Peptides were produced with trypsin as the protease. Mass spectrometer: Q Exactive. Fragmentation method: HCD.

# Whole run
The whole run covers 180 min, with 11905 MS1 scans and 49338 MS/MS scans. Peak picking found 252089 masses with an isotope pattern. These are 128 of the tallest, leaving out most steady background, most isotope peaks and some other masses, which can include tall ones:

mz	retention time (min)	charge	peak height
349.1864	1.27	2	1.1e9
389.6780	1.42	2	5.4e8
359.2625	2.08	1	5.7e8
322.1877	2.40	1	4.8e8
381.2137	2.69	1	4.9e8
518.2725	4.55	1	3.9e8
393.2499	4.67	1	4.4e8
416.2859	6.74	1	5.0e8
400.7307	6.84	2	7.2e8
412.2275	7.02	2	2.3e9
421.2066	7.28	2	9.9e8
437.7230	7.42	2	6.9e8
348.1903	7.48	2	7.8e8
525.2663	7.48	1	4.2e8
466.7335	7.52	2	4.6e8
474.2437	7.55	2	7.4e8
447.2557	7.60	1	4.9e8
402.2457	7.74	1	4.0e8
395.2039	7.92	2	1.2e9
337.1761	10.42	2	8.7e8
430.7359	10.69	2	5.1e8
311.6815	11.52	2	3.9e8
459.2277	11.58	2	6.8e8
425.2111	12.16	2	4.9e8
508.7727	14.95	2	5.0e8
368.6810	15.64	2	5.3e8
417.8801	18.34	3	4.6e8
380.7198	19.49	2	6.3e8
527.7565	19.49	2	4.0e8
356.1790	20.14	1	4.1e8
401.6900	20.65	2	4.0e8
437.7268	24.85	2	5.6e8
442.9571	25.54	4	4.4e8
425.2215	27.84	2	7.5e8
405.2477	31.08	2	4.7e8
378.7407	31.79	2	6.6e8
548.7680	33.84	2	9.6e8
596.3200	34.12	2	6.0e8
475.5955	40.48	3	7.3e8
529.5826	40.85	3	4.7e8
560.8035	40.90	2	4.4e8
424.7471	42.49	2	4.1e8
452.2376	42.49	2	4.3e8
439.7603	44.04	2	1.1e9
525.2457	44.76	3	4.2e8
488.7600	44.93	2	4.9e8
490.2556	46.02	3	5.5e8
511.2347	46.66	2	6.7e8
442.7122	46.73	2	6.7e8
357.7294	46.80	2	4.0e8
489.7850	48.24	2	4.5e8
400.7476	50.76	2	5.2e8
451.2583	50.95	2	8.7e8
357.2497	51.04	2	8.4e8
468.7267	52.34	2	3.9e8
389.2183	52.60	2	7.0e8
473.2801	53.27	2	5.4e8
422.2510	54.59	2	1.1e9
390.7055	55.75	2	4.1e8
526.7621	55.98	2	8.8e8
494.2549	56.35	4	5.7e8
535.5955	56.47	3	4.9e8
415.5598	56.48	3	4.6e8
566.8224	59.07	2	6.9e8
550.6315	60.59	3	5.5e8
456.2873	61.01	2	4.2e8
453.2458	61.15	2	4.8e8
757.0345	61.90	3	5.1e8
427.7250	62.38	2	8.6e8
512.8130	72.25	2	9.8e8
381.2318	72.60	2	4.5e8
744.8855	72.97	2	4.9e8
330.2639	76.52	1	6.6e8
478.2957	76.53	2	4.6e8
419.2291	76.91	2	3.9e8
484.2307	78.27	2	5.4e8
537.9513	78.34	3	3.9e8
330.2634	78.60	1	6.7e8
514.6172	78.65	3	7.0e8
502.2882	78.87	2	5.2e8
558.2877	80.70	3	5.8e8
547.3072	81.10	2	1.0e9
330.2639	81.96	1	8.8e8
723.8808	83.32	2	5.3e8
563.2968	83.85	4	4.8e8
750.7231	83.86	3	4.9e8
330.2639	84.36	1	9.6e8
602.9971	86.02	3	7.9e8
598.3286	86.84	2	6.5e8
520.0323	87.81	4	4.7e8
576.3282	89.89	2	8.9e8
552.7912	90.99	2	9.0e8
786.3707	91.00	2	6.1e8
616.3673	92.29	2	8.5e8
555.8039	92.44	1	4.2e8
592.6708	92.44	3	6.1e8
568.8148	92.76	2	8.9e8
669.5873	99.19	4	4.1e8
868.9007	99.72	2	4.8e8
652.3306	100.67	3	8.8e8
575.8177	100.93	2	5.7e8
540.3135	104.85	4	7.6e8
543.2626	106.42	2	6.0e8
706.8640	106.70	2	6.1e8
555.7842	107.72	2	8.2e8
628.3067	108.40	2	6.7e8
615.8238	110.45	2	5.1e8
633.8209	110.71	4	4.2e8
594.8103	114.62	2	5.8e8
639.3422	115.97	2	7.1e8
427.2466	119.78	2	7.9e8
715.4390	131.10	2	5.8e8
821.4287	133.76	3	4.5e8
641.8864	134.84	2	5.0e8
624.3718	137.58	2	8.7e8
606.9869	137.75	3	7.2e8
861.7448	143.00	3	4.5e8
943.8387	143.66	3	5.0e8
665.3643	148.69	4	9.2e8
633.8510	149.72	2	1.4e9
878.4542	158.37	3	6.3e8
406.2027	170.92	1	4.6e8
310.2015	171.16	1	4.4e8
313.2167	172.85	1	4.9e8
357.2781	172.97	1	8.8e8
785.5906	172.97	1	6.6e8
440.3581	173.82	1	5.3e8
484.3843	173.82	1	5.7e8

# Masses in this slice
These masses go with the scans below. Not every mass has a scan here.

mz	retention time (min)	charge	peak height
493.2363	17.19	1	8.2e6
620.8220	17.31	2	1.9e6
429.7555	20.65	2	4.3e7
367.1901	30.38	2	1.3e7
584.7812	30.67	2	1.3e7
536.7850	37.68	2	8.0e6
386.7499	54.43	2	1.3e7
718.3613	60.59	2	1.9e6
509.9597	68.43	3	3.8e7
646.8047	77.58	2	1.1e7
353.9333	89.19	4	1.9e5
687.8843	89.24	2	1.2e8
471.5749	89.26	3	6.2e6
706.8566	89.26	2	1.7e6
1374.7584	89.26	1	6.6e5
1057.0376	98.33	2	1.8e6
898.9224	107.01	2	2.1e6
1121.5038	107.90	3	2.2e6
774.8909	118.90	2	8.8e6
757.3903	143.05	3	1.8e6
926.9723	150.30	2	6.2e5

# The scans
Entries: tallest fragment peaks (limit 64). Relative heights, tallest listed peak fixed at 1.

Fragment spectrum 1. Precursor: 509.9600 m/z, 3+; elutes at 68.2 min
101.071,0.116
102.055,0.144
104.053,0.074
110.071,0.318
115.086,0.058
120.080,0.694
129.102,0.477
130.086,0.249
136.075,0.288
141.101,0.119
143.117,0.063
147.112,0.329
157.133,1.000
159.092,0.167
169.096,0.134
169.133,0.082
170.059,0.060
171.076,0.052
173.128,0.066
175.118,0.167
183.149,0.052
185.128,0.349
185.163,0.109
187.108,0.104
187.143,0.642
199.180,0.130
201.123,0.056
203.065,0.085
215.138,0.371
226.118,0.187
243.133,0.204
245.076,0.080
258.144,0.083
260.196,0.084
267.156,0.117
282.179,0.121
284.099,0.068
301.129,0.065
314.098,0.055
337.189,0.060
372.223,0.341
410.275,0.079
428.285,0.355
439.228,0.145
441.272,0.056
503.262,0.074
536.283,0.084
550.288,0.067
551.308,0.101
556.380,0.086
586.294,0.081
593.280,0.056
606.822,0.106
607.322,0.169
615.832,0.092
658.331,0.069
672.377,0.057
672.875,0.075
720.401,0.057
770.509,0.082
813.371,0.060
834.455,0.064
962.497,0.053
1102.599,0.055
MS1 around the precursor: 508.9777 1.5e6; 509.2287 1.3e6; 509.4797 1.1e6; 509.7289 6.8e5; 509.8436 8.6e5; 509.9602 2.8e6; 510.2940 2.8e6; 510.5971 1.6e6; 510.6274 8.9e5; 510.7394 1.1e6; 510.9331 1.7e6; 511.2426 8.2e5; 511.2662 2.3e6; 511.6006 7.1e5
Fragment assignments: 102.055 = immonium E | 129.102 = y1-H2O | 130.086 = y1-NH3 | 147.112 = y1 | 157.133 = a2 | 185.128 = b2 | 260.196 = y2 | 282.179 = int(PAL) | 410.275 = y4-H2O | 428.285 = y4 | 441.272 = y8-H2O++ | 551.308 = y10++ | 556.380 = y5 | 606.822 = y11-H2O++ | 607.322 = y11-NH3++ | 615.832 = y11++ | 672.377 = y12++ | 672.875 = y12++ iso1 | 720.401 = y13-NH3++ | 770.509 = y7
Best candidate: ALIESDETLKPALK
P(correct): 99%
Alternative assignments: nothing close

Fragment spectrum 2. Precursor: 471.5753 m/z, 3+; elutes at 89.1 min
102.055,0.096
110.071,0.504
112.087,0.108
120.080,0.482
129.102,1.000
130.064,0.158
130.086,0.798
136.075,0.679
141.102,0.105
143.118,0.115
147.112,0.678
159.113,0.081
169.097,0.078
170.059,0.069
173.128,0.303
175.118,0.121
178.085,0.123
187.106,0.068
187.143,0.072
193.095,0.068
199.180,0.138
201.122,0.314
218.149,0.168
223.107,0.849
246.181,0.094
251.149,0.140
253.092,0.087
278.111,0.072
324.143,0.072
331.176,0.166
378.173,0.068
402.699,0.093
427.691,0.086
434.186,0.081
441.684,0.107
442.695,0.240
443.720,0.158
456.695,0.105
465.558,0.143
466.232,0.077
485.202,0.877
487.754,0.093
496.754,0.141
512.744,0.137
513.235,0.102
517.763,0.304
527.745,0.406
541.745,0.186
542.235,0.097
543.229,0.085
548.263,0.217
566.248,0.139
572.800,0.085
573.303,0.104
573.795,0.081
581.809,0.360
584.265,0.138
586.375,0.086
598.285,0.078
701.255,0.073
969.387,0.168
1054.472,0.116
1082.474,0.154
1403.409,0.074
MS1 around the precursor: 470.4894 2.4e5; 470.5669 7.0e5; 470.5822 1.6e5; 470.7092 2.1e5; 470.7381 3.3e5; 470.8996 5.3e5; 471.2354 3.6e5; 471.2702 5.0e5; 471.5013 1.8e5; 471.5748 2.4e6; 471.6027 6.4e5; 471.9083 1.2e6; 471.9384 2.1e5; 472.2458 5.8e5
Fragment assignments: 129.102 = y1-H2O | 130.086 = y1-NH3 | 136.075 = immonium Y | 147.112 = y1 | 201.122 = y2-NH3 | 218.149 = y2 | 223.107 = a2 | 487.754 = y9-H2O++ | 496.754 = y9++ | 572.800 = y11-H2O++ | 573.303 = y11-NH3++ | 581.809 = y11++ | 969.387 = b9 | 1082.474 = b10
Best candidate: SYGLPVQEGIIAK plus a calcium ion in place of two protons (+37.947 Da), site not determined
P(correct): 90%
Alternative assignments: nothing close

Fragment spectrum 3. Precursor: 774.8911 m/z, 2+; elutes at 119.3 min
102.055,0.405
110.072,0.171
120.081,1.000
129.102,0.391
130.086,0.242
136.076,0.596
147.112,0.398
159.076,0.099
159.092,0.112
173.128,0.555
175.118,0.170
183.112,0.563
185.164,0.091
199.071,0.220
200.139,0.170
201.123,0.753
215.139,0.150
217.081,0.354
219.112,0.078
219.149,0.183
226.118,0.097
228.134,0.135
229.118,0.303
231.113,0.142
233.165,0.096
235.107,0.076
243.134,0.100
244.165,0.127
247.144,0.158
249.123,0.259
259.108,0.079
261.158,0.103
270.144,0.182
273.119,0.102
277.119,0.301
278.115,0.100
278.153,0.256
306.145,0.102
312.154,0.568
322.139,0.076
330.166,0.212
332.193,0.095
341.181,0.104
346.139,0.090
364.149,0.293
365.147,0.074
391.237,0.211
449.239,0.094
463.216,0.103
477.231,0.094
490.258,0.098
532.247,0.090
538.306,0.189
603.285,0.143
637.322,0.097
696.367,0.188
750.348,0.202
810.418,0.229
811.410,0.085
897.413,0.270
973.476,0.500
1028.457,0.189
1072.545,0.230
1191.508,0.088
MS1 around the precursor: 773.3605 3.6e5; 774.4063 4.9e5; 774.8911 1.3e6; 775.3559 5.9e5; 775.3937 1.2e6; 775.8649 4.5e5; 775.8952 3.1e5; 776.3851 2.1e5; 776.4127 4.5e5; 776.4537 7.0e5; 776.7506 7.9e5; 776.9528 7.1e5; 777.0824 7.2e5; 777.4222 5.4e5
Fragment assignments: none made
Best candidate: unknown

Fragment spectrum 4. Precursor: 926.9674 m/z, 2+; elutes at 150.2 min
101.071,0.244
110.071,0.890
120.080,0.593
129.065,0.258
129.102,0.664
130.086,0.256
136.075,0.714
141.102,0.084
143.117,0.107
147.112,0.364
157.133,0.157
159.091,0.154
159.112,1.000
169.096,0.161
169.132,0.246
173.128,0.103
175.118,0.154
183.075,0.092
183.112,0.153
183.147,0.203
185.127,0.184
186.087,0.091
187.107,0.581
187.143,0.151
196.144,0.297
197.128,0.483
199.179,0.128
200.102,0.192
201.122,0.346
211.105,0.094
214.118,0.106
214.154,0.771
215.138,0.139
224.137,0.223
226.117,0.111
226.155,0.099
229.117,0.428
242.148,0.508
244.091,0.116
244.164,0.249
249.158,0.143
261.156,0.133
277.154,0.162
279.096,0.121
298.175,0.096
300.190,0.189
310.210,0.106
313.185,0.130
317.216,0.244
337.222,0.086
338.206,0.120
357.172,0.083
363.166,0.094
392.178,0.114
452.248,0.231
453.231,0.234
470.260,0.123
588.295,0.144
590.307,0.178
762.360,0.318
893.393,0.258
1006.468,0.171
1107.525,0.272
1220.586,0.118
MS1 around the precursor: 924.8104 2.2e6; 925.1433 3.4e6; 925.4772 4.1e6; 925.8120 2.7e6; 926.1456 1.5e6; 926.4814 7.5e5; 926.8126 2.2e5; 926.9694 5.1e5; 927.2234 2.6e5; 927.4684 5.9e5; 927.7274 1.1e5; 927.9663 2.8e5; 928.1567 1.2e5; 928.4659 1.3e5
Fragment assignments: 101.071 = a1 | 129.102 = y1-H2O | 130.086 = y1-NH3 | 136.075 = immonium Y | 147.112 = y1 | 214.154 = a2 | 224.137 = b2-H2O | 242.148 = b2 | 244.091 = int(GDA) | 300.190 = y3-NH3 | 317.216 = y3 | 337.222 = b3-H2O | 338.206 = b3-NH3 | 392.178 = int(IDY) | 452.248 = b4-H2O | 453.231 = b4-NH3 | 470.260 = b4 | 590.307 = y6 | 762.360 = y8 | 893.393 = y9 | 1006.468 = y10 | 1107.525 = y11
Best candidate: QIIDYLTLMGDASDGIK
P(correct): 99%
Alternative assignments: nothing close

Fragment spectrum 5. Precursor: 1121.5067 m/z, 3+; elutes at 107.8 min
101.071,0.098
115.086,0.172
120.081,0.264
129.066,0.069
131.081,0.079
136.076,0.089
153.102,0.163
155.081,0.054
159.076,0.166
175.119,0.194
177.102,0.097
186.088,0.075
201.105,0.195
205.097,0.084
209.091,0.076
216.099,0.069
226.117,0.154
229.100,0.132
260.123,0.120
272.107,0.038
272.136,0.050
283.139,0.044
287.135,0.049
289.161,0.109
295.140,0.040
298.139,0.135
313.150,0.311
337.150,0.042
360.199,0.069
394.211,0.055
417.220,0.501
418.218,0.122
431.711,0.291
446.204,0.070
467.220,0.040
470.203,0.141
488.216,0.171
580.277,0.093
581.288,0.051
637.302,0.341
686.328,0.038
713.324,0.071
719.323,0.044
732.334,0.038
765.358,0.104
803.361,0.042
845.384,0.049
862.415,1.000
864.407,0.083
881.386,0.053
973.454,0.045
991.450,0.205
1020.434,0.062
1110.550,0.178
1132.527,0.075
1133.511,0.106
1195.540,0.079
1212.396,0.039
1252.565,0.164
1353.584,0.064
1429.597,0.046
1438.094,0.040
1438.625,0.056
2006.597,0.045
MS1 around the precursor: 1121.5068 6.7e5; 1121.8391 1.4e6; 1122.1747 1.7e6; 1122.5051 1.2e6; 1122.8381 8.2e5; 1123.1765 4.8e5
Fragment assignments: 101.071 = immonium Q | 120.081 = immonium F | 129.066 = int(GA) | 131.081 = a2 | 136.076 = immonium Y | 155.081 = int(PG) | 159.076 = b2 | 175.119 = y1 | 177.102 = int(GF-CO) | 186.088 = int(GQ) | 201.105 = int(PM-CO) | 205.097 = int(GF) | 216.099 = int(QS) | 226.117 = int(PQ) | 229.100 = int(PM) | 260.123 = b3 | 272.136 = y2-NH3 | 283.139 = int(PQG) | 287.135 = int(GQT) | 289.161 = y2 | 313.150 = int(PGAS) | 360.199 = y3 | 417.220 = y4 | 431.711 = y8++ | 446.204 = int(PQGY) | 470.203 = b5-H2O | 488.216 = b5 | 580.277 = y5 | 637.302 = y6 | 713.324 = b8 | 732.334 = y14-H2O++ | 765.358 = y7 | 845.384 = y8-NH3 | 862.415 = y8 | 973.454 = y9-H2O | 991.450 = y9 | 1020.434 = b11 | 1195.540 = y11 | 1252.565 = y12
Best candidate: SATPMPGASGYGQSSQLGFGQTGGFEPQGYGANR
P(correct): 90%
Alternative assignments: nothing close

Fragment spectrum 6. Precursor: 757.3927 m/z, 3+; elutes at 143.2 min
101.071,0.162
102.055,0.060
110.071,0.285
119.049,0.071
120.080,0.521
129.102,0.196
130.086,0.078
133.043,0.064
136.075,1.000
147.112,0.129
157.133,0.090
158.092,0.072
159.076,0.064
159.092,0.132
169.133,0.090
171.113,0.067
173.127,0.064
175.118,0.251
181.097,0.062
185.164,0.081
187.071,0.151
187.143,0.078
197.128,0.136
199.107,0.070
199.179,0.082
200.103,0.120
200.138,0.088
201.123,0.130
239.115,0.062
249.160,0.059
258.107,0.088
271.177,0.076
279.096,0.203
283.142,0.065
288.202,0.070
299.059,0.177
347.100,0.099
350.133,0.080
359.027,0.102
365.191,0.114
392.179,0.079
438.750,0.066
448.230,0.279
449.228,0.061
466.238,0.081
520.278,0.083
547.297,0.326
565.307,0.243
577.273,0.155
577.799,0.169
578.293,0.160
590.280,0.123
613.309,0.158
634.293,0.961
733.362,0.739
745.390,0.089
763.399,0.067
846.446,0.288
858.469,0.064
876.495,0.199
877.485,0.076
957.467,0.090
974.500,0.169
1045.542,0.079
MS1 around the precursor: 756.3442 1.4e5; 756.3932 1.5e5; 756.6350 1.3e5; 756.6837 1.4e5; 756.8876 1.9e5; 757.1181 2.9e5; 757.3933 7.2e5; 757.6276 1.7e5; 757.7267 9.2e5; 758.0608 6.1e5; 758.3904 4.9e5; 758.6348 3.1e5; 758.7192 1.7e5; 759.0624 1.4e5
Fragment assignments: 101.071 = immonium Q | 102.055 = immonium E | 110.071 = immonium H | 133.043 = immonium C(cam) | 136.075 = immonium Y | 158.092 = y1-NH3 | 159.076 = int(DA-CO) | 169.133 = int(VP-CO) | 171.113 = int(PT-CO) | 173.127 = int(TV-CO) | 175.118 = y1 | 181.097 = int(PT-H2O) | 187.071 = int(DA) | 197.128 = int(VP) | 199.107 = int(PT) | 200.103 = int(AQ) | 200.138 = a2 | 201.123 = int(TV) | 239.115 = int(HT) | 258.107 = int(DAA) | 271.177 = y2-NH3 | 279.096 = int(YD) | 288.202 = y2 | 347.100 = int(GEC[+57.0215]) | 350.133 = int(YDA) | 365.191 = b3 | 392.179 = int(LYD) | 438.750 = b8++ | 448.230 = y3 | 466.238 = b4 | 520.278 = b9++ | 547.297 = b5-H2O | 565.307 = b5 | 577.273 = y4 | 577.799 = b10++ | 590.280 = int(PTLYD) | 613.309 = b11++ | 634.293 = y5 | 733.362 = y6 | 745.390 = b7-H2O | 763.399 = b7 | 846.446 = y7 | 858.469 = b8-H2O | 876.495 = b8 | 957.467 = y8-NH3 | 974.500 = y8 | 1045.542 = y9
Best candidate: NLHTVPTLYDAAQLVGEC[+57.0215]LR
P(correct): 99%
Alternative assignments: nothing close

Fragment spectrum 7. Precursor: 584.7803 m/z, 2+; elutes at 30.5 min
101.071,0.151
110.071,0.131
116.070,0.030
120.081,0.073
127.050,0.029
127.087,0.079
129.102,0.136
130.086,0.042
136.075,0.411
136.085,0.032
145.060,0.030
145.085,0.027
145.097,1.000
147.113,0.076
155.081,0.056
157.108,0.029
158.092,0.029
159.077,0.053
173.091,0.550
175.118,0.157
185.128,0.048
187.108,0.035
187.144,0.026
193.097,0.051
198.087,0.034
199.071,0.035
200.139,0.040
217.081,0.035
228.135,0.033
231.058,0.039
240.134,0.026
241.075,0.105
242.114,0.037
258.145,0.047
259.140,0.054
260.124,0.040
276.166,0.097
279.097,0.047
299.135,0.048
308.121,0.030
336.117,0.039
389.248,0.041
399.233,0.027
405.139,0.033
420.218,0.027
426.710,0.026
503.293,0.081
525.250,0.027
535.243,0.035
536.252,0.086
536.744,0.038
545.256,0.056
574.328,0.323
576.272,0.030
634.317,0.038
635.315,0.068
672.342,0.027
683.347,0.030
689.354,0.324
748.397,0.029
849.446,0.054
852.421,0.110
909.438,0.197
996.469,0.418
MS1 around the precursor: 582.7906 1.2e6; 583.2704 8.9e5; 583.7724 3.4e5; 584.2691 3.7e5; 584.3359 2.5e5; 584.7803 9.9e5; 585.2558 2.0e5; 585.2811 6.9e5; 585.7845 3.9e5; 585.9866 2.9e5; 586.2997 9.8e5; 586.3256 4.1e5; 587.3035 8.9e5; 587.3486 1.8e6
Fragment assignments: 127.050 = int(SG-H2O) | 136.075 = immonium Y | 145.060 = int(SG) | 145.097 = a2 | 155.081 = b2-H2O | 157.108 = y1-H2O | 158.092 = y1-NH3 | 159.077 = int(AS) | 173.091 = b2 | 175.118 = y1 | 200.139 = int(NI-CO) | 228.135 = int(NI) | 242.114 = b3-H2O | 259.140 = y2-NH3 | 260.124 = b3 | 276.166 = y2 | 279.097 = int(YD) | 299.135 = b4-H2O | 308.121 = int(SGY) | 336.117 = int(GYD) | 389.248 = y3 | 426.710 = y7++ | 503.293 = y4 | 525.250 = y10-H2O++ | 574.328 = y5 | 576.272 = prec-NH3++ | 689.354 = y6 | 852.421 = y7 | 909.438 = y8 | 996.469 = y9
Best candidate: TASGYDANITR
P(correct): 99%
Alternative assignments: nothing close

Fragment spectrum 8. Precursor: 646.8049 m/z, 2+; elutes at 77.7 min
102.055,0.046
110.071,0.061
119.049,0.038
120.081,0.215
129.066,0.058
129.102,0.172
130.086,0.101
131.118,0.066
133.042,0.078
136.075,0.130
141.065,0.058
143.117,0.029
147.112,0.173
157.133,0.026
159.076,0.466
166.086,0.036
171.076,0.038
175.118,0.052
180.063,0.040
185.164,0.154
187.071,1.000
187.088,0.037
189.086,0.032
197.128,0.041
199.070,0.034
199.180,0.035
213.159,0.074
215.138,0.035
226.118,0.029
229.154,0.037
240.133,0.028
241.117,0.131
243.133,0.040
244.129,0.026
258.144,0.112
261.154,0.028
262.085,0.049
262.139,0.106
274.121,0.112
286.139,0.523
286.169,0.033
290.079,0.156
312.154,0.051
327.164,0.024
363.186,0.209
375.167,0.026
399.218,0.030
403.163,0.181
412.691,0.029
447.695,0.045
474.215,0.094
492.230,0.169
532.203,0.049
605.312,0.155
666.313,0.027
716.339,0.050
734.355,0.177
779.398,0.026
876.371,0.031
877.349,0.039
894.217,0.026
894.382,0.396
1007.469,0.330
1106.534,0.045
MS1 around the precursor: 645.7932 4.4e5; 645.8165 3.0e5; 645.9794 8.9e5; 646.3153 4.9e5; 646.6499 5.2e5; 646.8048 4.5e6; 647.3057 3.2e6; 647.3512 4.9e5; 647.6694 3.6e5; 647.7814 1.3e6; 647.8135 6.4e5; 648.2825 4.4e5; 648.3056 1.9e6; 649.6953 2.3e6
Fragment assignments: 102.055 = immonium E | 129.102 = y1-H2O | 130.086 = y1-NH3 | 133.042 = immonium C(cam) | 147.112 = y1 | 159.076 = a2 | 185.164 = int(VL-CO) | 187.071 = b2 | 213.159 = int(VL) | 215.138 = int(EI-CO) | 243.133 = int(EI) | 244.129 = y2-H2O | 258.144 = a3 | 262.085 = int(C[+57.0215]E-CO) | 262.139 = y2 | 274.121 = int(LC[+57.0215]) | 286.139 = b3 | 290.079 = int(C[+57.0215]E) | 363.186 = y3 | 399.218 = b4 | 403.163 = int(LC[+57.0215]E) | 447.695 = y7++ | 474.215 = y4-H2O | 492.230 = y4 | 532.203 = int(C[+57.0215]EIE) | 605.312 = y5 | 716.339 = y6-H2O | 734.355 = y6 | 876.371 = y7-H2O | 877.349 = y7-NH3 | 894.382 = y7 | 1007.469 = y8 | 1106.534 = y9
Best candidate: DAVLC[+57.0215]EIETDK
P(correct): 99%
Alternative assignments: nothing close

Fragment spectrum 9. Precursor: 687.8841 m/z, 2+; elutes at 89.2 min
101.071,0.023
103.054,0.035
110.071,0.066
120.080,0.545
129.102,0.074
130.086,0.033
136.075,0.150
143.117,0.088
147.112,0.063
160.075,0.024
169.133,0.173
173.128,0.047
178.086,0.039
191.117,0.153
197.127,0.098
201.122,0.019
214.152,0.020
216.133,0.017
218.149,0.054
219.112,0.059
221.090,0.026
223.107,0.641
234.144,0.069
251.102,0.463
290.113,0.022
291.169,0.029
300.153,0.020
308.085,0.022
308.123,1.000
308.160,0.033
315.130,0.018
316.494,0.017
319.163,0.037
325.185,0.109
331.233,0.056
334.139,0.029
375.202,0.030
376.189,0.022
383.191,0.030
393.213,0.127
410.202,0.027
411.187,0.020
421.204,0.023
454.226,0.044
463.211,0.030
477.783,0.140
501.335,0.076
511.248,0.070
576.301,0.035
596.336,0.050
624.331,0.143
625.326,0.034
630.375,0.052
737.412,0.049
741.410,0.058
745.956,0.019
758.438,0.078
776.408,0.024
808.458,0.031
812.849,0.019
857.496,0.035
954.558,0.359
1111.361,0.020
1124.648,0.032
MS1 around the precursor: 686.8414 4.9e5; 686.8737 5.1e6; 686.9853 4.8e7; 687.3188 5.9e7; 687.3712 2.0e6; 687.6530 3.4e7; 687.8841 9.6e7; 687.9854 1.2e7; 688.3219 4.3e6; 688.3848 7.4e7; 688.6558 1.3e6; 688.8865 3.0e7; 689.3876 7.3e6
Relative to scan 2, the neutral mass is about 37.95 Da lighter. Shared peaks include scan 2's y1 and y2. Shifted by that mass, divided by the ion's charge: scan 2's y9++ to 477.783.
Fragment assignments: 101.071 = immonium Q | 129.102 = y1-H2O | 130.086 = y1-NH3 | 136.075 = immonium Y | 147.112 = y1 | 169.133 = int(PV-CO) | 197.127 = int(PV) | 201.122 = y2-NH3 | 218.149 = y2 | 221.090 = int(YG) | 223.107 = a2 | 251.102 = b2 | 290.113 = b3-H2O | 300.153 = int(EGI) | 308.123 = b3 | 315.130 = int(QEG) | 325.185 = int(PVQ) | 331.233 = y3 | 393.213 = a4 | 421.204 = b4 | 454.226 = int(PVQE) | 477.783 = y9++ | 501.335 = y5 | 511.248 = int(PVQEG) | 624.331 = int(PVQEGI) | 630.375 = y6 | 741.410 = y7-NH3 | 758.438 = y7 | 954.558 = y9
Best candidate: SYGLPVQEGIIAK
P(correct): 99%
Alternative assignments: nothing close

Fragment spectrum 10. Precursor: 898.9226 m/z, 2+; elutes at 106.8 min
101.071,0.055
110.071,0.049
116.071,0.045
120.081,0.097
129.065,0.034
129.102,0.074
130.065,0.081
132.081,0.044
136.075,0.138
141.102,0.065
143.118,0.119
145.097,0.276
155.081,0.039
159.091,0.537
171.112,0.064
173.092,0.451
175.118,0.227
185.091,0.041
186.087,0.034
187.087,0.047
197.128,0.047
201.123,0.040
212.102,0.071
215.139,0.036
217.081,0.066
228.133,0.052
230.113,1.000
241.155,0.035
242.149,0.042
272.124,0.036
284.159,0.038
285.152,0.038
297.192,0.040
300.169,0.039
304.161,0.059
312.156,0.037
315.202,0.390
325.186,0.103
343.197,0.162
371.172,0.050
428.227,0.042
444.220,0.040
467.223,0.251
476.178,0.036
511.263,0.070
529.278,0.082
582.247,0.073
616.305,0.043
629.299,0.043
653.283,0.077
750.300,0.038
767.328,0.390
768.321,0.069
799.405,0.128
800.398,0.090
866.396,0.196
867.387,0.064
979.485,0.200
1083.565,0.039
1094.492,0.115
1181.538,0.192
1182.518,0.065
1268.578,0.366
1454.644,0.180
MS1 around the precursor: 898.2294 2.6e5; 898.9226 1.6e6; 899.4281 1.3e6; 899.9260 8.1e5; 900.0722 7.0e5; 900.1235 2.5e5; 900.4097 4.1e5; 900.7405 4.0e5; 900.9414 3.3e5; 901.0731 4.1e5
Fragment assignments: 101.071 = int(AG-CO) | 129.065 = int(AG) | 136.075 = immonium Y | 143.118 = int(GL-CO) | 145.097 = a2 | 155.081 = b2-H2O | 159.091 = immonium W | 171.112 = int(GL) | 173.092 = b2 | 175.118 = y1 | 186.087 = int(NA) | 212.102 = b3-H2O | 230.113 = b3 | 242.149 = int(AGL) | 285.152 = int(VNA) | 300.169 = int(LW) | 304.161 = y2 | 315.202 = a4 | 325.186 = b4-H2O | 343.197 = b4 | 428.227 = int(AGLW) | 444.220 = int(GLWS) | 467.223 = y3 | 476.178 = int(WSSD) | 511.263 = b5-H2O | 529.278 = b5 | 582.247 = y4 | 616.305 = b6 | 653.283 = y5 | 750.300 = y6-NH3 | 767.328 = y6 | 866.396 = y7 | 979.485 = y8 | 1094.492 = y9 | 1181.538 = y10 | 1268.578 = y11 | 1454.644 = y12
Best candidate: TAGLWSSDLVNADYER
P(correct): 99%
Alternative assignments: nothing close

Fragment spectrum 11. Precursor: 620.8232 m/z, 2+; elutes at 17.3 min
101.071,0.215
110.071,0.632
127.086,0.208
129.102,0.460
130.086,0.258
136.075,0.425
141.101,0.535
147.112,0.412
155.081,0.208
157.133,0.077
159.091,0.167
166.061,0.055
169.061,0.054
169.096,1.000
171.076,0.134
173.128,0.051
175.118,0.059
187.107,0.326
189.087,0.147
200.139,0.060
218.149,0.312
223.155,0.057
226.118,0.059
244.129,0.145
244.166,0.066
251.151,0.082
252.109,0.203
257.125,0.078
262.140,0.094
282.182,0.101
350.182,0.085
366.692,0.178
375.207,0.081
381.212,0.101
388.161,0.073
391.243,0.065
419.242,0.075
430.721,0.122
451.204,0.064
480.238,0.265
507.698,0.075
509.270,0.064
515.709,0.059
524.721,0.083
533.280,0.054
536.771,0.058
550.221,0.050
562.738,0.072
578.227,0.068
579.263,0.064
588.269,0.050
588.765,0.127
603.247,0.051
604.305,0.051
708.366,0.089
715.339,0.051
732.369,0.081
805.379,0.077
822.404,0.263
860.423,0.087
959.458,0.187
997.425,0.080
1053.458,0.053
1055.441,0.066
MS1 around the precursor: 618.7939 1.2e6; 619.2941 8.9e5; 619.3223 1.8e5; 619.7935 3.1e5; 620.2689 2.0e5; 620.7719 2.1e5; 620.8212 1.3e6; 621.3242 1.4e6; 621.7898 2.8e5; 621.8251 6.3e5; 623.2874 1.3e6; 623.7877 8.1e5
Fragment assignments: 101.071 = immonium Q | 110.071 = immonium H | 129.102 = y1-H2O | 130.086 = y1-NH3 | 136.075 = immonium Y | 141.101 = a2 | 147.112 = y1 | 169.096 = b2 | 200.139 = y2-H2O | 218.149 = y2 | 223.155 = int(IH-CO) | 251.151 = int(IH) | 252.109 = int(HN) | 257.125 = int(QQ) | 282.182 = b3 | 366.692 = b7++ | 381.212 = y3 | 391.243 = a4 | 419.242 = b4 | 430.721 = b8++ | 451.204 = int(HNAQ) | 480.238 = y8++ | 509.270 = y4 | 533.280 = b5 | 536.771 = y9++ | 708.366 = y6 | 715.339 = b7-NH3 | 732.369 = b7 | 805.379 = y7-NH3 | 822.404 = y7 | 860.423 = b8 | 959.458 = y8
Best candidate: PAIHNAQQYAK
P(correct): 99%
Alternative assignments: nothing close

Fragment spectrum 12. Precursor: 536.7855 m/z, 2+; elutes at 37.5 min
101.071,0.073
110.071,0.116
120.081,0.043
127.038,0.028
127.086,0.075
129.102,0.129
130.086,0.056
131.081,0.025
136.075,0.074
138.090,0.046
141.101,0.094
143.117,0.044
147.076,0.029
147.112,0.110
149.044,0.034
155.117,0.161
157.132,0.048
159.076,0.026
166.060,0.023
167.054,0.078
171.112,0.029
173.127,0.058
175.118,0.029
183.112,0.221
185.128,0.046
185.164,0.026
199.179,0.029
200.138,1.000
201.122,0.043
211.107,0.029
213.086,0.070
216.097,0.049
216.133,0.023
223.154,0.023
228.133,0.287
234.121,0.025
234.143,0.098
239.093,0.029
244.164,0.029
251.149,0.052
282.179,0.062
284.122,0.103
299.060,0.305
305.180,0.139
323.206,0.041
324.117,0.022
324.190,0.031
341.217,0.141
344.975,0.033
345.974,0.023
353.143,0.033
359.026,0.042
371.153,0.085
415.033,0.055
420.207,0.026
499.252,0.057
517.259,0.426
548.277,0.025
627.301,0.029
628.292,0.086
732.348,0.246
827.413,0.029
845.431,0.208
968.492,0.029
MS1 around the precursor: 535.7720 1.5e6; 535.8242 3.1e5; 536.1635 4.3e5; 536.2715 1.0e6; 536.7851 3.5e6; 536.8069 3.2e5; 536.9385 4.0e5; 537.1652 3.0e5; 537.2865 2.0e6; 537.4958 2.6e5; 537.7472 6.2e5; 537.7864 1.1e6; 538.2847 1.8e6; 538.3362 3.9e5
Fragment assignments: 101.071 = immonium Q | 129.102 = y1-H2O | 130.086 = y1-NH3 | 131.081 = int(AS-CO) | 147.112 = y1 | 159.076 = int(AS) | 173.127 = int(LS-CO) | 183.112 = int(LS-H2O) | 200.138 = a2 | 201.122 = int(LS) | 211.107 = b2-NH3 | 213.086 = int(PD) | 216.097 = int(SQ) | 216.133 = y2-H2O | 228.133 = b2 | 234.143 = y2 | 284.122 = int(PDA) | 305.180 = y3 | 323.206 = b3-H2O | 324.190 = b3-NH3 | 341.217 = b3 | 371.153 = int(PDAS) | 420.207 = y4 | 499.252 = y5-H2O | 517.259 = y5 | 627.301 = y6-H2O | 628.292 = y6-NH3 | 732.348 = y7 | 827.413 = y8-H2O | 845.431 = y8
Best candidate: NLLSQPDASK
P(correct): 99%
Alternative assignments: nothing close

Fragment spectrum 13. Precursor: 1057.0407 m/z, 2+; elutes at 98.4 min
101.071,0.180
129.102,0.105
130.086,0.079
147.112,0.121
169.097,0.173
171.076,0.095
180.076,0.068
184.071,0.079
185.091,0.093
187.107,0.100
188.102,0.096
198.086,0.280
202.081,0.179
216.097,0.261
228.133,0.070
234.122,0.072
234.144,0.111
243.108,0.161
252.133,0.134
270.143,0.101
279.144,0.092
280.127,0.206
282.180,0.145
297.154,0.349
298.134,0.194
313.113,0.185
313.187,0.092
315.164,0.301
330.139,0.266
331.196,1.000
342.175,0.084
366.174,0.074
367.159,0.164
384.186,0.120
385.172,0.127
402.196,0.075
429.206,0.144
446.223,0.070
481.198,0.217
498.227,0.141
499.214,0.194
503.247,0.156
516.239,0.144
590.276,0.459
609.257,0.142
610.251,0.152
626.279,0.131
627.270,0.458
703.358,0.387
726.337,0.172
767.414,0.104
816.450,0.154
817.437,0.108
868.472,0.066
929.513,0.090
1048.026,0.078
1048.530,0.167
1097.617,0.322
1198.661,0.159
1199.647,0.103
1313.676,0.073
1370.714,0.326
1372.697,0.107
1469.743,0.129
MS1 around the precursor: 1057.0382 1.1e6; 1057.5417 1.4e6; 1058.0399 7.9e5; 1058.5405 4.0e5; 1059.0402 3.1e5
Fragment assignments: 101.071 = a1 | 129.102 = y1-H2O | 130.086 = y1-NH3 | 147.112 = y1 | 169.097 = int(PA) | 184.071 = int(SN-H2O) | 185.091 = int(PS) | 187.107 = int(SV) | 188.102 = a2 | 198.086 = b2-H2O | 202.081 = int(SN) | 216.097 = b2 | 228.133 = int(QV) | 234.144 = y2 | 243.108 = int(NQ) | 252.133 = int(TPA-H2O) | 270.143 = int(TPA) | 282.180 = int(PAL) | 297.154 = b3-H2O | 313.187 = y3-H2O | 315.164 = b3 | 330.139 = int(SNQ) | 331.196 = y3 | 342.175 = int(NQV) | 384.186 = b4-H2O | 385.172 = b4-NH3 | 402.196 = b4 | 429.206 = int(VSNQ) | 446.223 = y4 | 498.227 = b5-H2O | 499.214 = b5-NH3 | 503.247 = y5 | 516.239 = b5 | 590.276 = y6 | 627.270 = b6-NH3 | 703.358 = y7 | 726.337 = b7-NH3 | 816.450 = y8 | 1048.026 = prec-H2O++ | 1048.530 = prec-NH3++ | 1097.617 = y11 | 1198.661 = y12 | 1370.714 = y14
Best candidate: QSVSNQVGDTPALILSGDPSK
P(correct): 99%
Alternative assignments: nothing close

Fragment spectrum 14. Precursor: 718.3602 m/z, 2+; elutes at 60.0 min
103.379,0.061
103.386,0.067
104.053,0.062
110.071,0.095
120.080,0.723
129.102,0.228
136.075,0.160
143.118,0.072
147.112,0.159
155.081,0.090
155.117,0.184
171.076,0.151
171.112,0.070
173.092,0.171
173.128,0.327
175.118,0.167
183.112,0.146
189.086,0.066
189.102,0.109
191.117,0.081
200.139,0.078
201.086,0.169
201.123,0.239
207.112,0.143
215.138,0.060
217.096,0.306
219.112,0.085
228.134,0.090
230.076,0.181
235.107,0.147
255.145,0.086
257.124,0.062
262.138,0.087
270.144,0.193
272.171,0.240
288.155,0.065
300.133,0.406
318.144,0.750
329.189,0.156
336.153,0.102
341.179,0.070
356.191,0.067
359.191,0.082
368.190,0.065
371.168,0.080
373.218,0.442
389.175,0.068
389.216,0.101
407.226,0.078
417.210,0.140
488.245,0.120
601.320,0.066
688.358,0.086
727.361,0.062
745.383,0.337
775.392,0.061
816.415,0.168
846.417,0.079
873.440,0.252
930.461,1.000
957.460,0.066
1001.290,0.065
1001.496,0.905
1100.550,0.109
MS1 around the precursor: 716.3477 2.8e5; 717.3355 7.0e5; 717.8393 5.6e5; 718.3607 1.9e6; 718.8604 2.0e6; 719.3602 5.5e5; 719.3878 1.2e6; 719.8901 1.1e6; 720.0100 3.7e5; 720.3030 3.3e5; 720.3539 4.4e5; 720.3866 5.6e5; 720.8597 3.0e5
Fragment assignments: 120.080 = immonium F | 143.118 = int(VA-CO) | 171.076 = int(ST-H2O) | 171.112 = int(VA) | 173.128 = int(TV-CO) | 175.118 = y1 | 183.112 = int(TV-H2O) | 189.086 = int(ST) | 201.123 = int(TV) | 207.112 = a2 | 217.096 = b2-H2O | 228.134 = int(VAG) | 235.107 = b2 | 255.145 = y2-NH3 | 257.124 = int(AGGA) | 270.144 = int(STV-H2O) | 272.171 = y2 | 288.155 = int(STV) | 318.144 = b3-H2O | 336.153 = b3 | 356.191 = y3-NH3 | 359.191 = int(STVA) | 373.218 = y3 | 417.210 = b4-H2O | 488.245 = y4 | 601.320 = y5 | 688.358 = y6 | 727.361 = y7-H2O | 745.383 = y7 | 816.415 = y8 | 873.440 = y9 | 930.461 = y10 | 1001.496 = y11 | 1100.550 = y12
Best candidate: FSTVAGGAGSIDTPR
P(correct): 99%
Alternative assignments: nothing close

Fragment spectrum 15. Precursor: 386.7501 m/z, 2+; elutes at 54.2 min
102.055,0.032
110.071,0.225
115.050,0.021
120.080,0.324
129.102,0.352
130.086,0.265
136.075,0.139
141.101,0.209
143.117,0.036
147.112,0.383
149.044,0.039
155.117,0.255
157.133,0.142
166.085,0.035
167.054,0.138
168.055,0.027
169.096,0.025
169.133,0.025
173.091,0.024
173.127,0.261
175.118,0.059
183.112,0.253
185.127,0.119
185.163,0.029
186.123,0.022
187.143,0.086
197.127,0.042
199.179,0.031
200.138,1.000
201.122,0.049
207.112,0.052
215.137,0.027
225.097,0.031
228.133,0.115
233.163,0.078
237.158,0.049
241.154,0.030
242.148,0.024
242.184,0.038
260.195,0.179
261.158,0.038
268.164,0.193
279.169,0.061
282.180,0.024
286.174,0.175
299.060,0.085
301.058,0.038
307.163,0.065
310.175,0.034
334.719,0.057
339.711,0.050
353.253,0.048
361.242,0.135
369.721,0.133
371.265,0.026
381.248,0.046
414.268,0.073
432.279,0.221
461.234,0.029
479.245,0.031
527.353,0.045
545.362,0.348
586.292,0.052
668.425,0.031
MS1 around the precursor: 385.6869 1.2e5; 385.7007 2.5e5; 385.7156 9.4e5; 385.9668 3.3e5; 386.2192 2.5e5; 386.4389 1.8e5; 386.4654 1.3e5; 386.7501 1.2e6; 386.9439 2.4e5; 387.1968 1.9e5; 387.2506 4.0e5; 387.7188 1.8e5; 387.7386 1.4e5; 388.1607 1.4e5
Fragment assignments: 129.102 = y1-H2O | 130.086 = y1-NH3 | 147.112 = y1 | 200.138 = a2 | 228.133 = b2 | 242.184 = y2-H2O | 260.195 = y2 | 268.164 = int(LAT-H2O) | 286.174 = int(LAT) | 361.242 = y3 | 414.268 = y4-H2O | 432.279 = y4 | 527.353 = y5-H2O | 545.362 = y5
Best candidate: NILATIK
P(correct): 85%
Alternative assignments: nothing close

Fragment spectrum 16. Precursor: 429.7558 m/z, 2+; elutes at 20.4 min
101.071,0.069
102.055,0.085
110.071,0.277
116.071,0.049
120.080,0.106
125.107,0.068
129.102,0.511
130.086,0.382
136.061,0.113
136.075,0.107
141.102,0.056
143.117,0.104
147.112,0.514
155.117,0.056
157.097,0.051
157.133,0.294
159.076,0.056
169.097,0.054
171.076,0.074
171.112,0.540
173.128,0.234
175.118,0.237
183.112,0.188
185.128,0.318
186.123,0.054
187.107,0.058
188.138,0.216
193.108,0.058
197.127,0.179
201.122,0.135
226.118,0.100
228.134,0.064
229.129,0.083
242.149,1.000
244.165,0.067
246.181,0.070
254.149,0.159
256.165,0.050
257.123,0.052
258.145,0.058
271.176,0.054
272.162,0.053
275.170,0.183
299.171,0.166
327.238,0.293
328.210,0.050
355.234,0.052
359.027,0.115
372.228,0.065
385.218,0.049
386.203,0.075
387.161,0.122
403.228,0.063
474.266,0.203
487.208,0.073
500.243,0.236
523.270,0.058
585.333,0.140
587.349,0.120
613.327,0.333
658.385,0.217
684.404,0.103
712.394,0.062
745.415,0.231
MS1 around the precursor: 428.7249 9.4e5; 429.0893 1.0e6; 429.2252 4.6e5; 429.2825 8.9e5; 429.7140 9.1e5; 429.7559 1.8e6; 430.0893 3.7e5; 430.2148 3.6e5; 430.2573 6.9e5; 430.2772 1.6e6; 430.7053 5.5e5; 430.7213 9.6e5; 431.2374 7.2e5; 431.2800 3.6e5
Fragment assignments: 101.071 = immonium Q | 129.102 = y1-H2O | 130.086 = y1-NH3 | 147.112 = y1 | 173.128 = a2 | 183.112 = b2-H2O | 201.122 = b2 | 244.165 = a3 | 254.149 = b3-H2O | 256.165 = int(ALA) | 257.123 = int(AQG) | 258.145 = y3-NH3 | 272.162 = b3 | 275.170 = y3 | 385.218 = y4-H2O | 386.203 = y4-NH3 | 403.228 = y4 | 474.266 = y5 | 587.349 = y6 | 658.385 = y7 | 684.404 = a8 | 712.394 = b8 | 745.415 = y8
Best candidate: LSALAQGAK
P(correct): 99%
Alternative assignments: nothing close

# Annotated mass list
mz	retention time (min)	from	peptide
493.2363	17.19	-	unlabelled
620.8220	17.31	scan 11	PAIHNAQQYAK
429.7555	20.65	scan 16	LSALAQGAK
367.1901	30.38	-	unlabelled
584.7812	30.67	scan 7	TASGYDANITR
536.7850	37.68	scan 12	NLLSQPDASK
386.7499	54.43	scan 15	NILATIK
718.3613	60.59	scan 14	FSTVAGGAGSIDTPR
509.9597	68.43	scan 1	ALIESDETLKPALK
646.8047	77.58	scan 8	DAVLC[+57.0215]EIETDK
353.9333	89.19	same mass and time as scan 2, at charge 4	SYGLPVQEGIIAK and a calcium ion in place of two protons (+37.947 Da), position not fixed by the fragments
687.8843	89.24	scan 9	SYGLPVQEGIIAK
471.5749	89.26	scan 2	SYGLPVQEGIIAK with a calcium ion in place of two protons (+37.947 Da) (unlocalised)
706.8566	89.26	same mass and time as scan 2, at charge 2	SYGLPVQEGIIAK and a calcium ion in place of two protons (+37.947 Da), position not fixed by the fragments
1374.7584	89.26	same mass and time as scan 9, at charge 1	SYGLPVQEGIIAK
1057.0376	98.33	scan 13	QSVSNQVGDTPALILSGDPSK
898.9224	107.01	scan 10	TAGLWSSDLVNADYER
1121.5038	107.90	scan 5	SATPMPGASGYGQSSQLGFGQTGGFEPQGYGANR
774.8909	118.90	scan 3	unlabelled
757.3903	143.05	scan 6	NLHTVPTLYDAAQLVGEC[+57.0215]LR
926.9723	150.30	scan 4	QIIDYLTLMGDASDGIK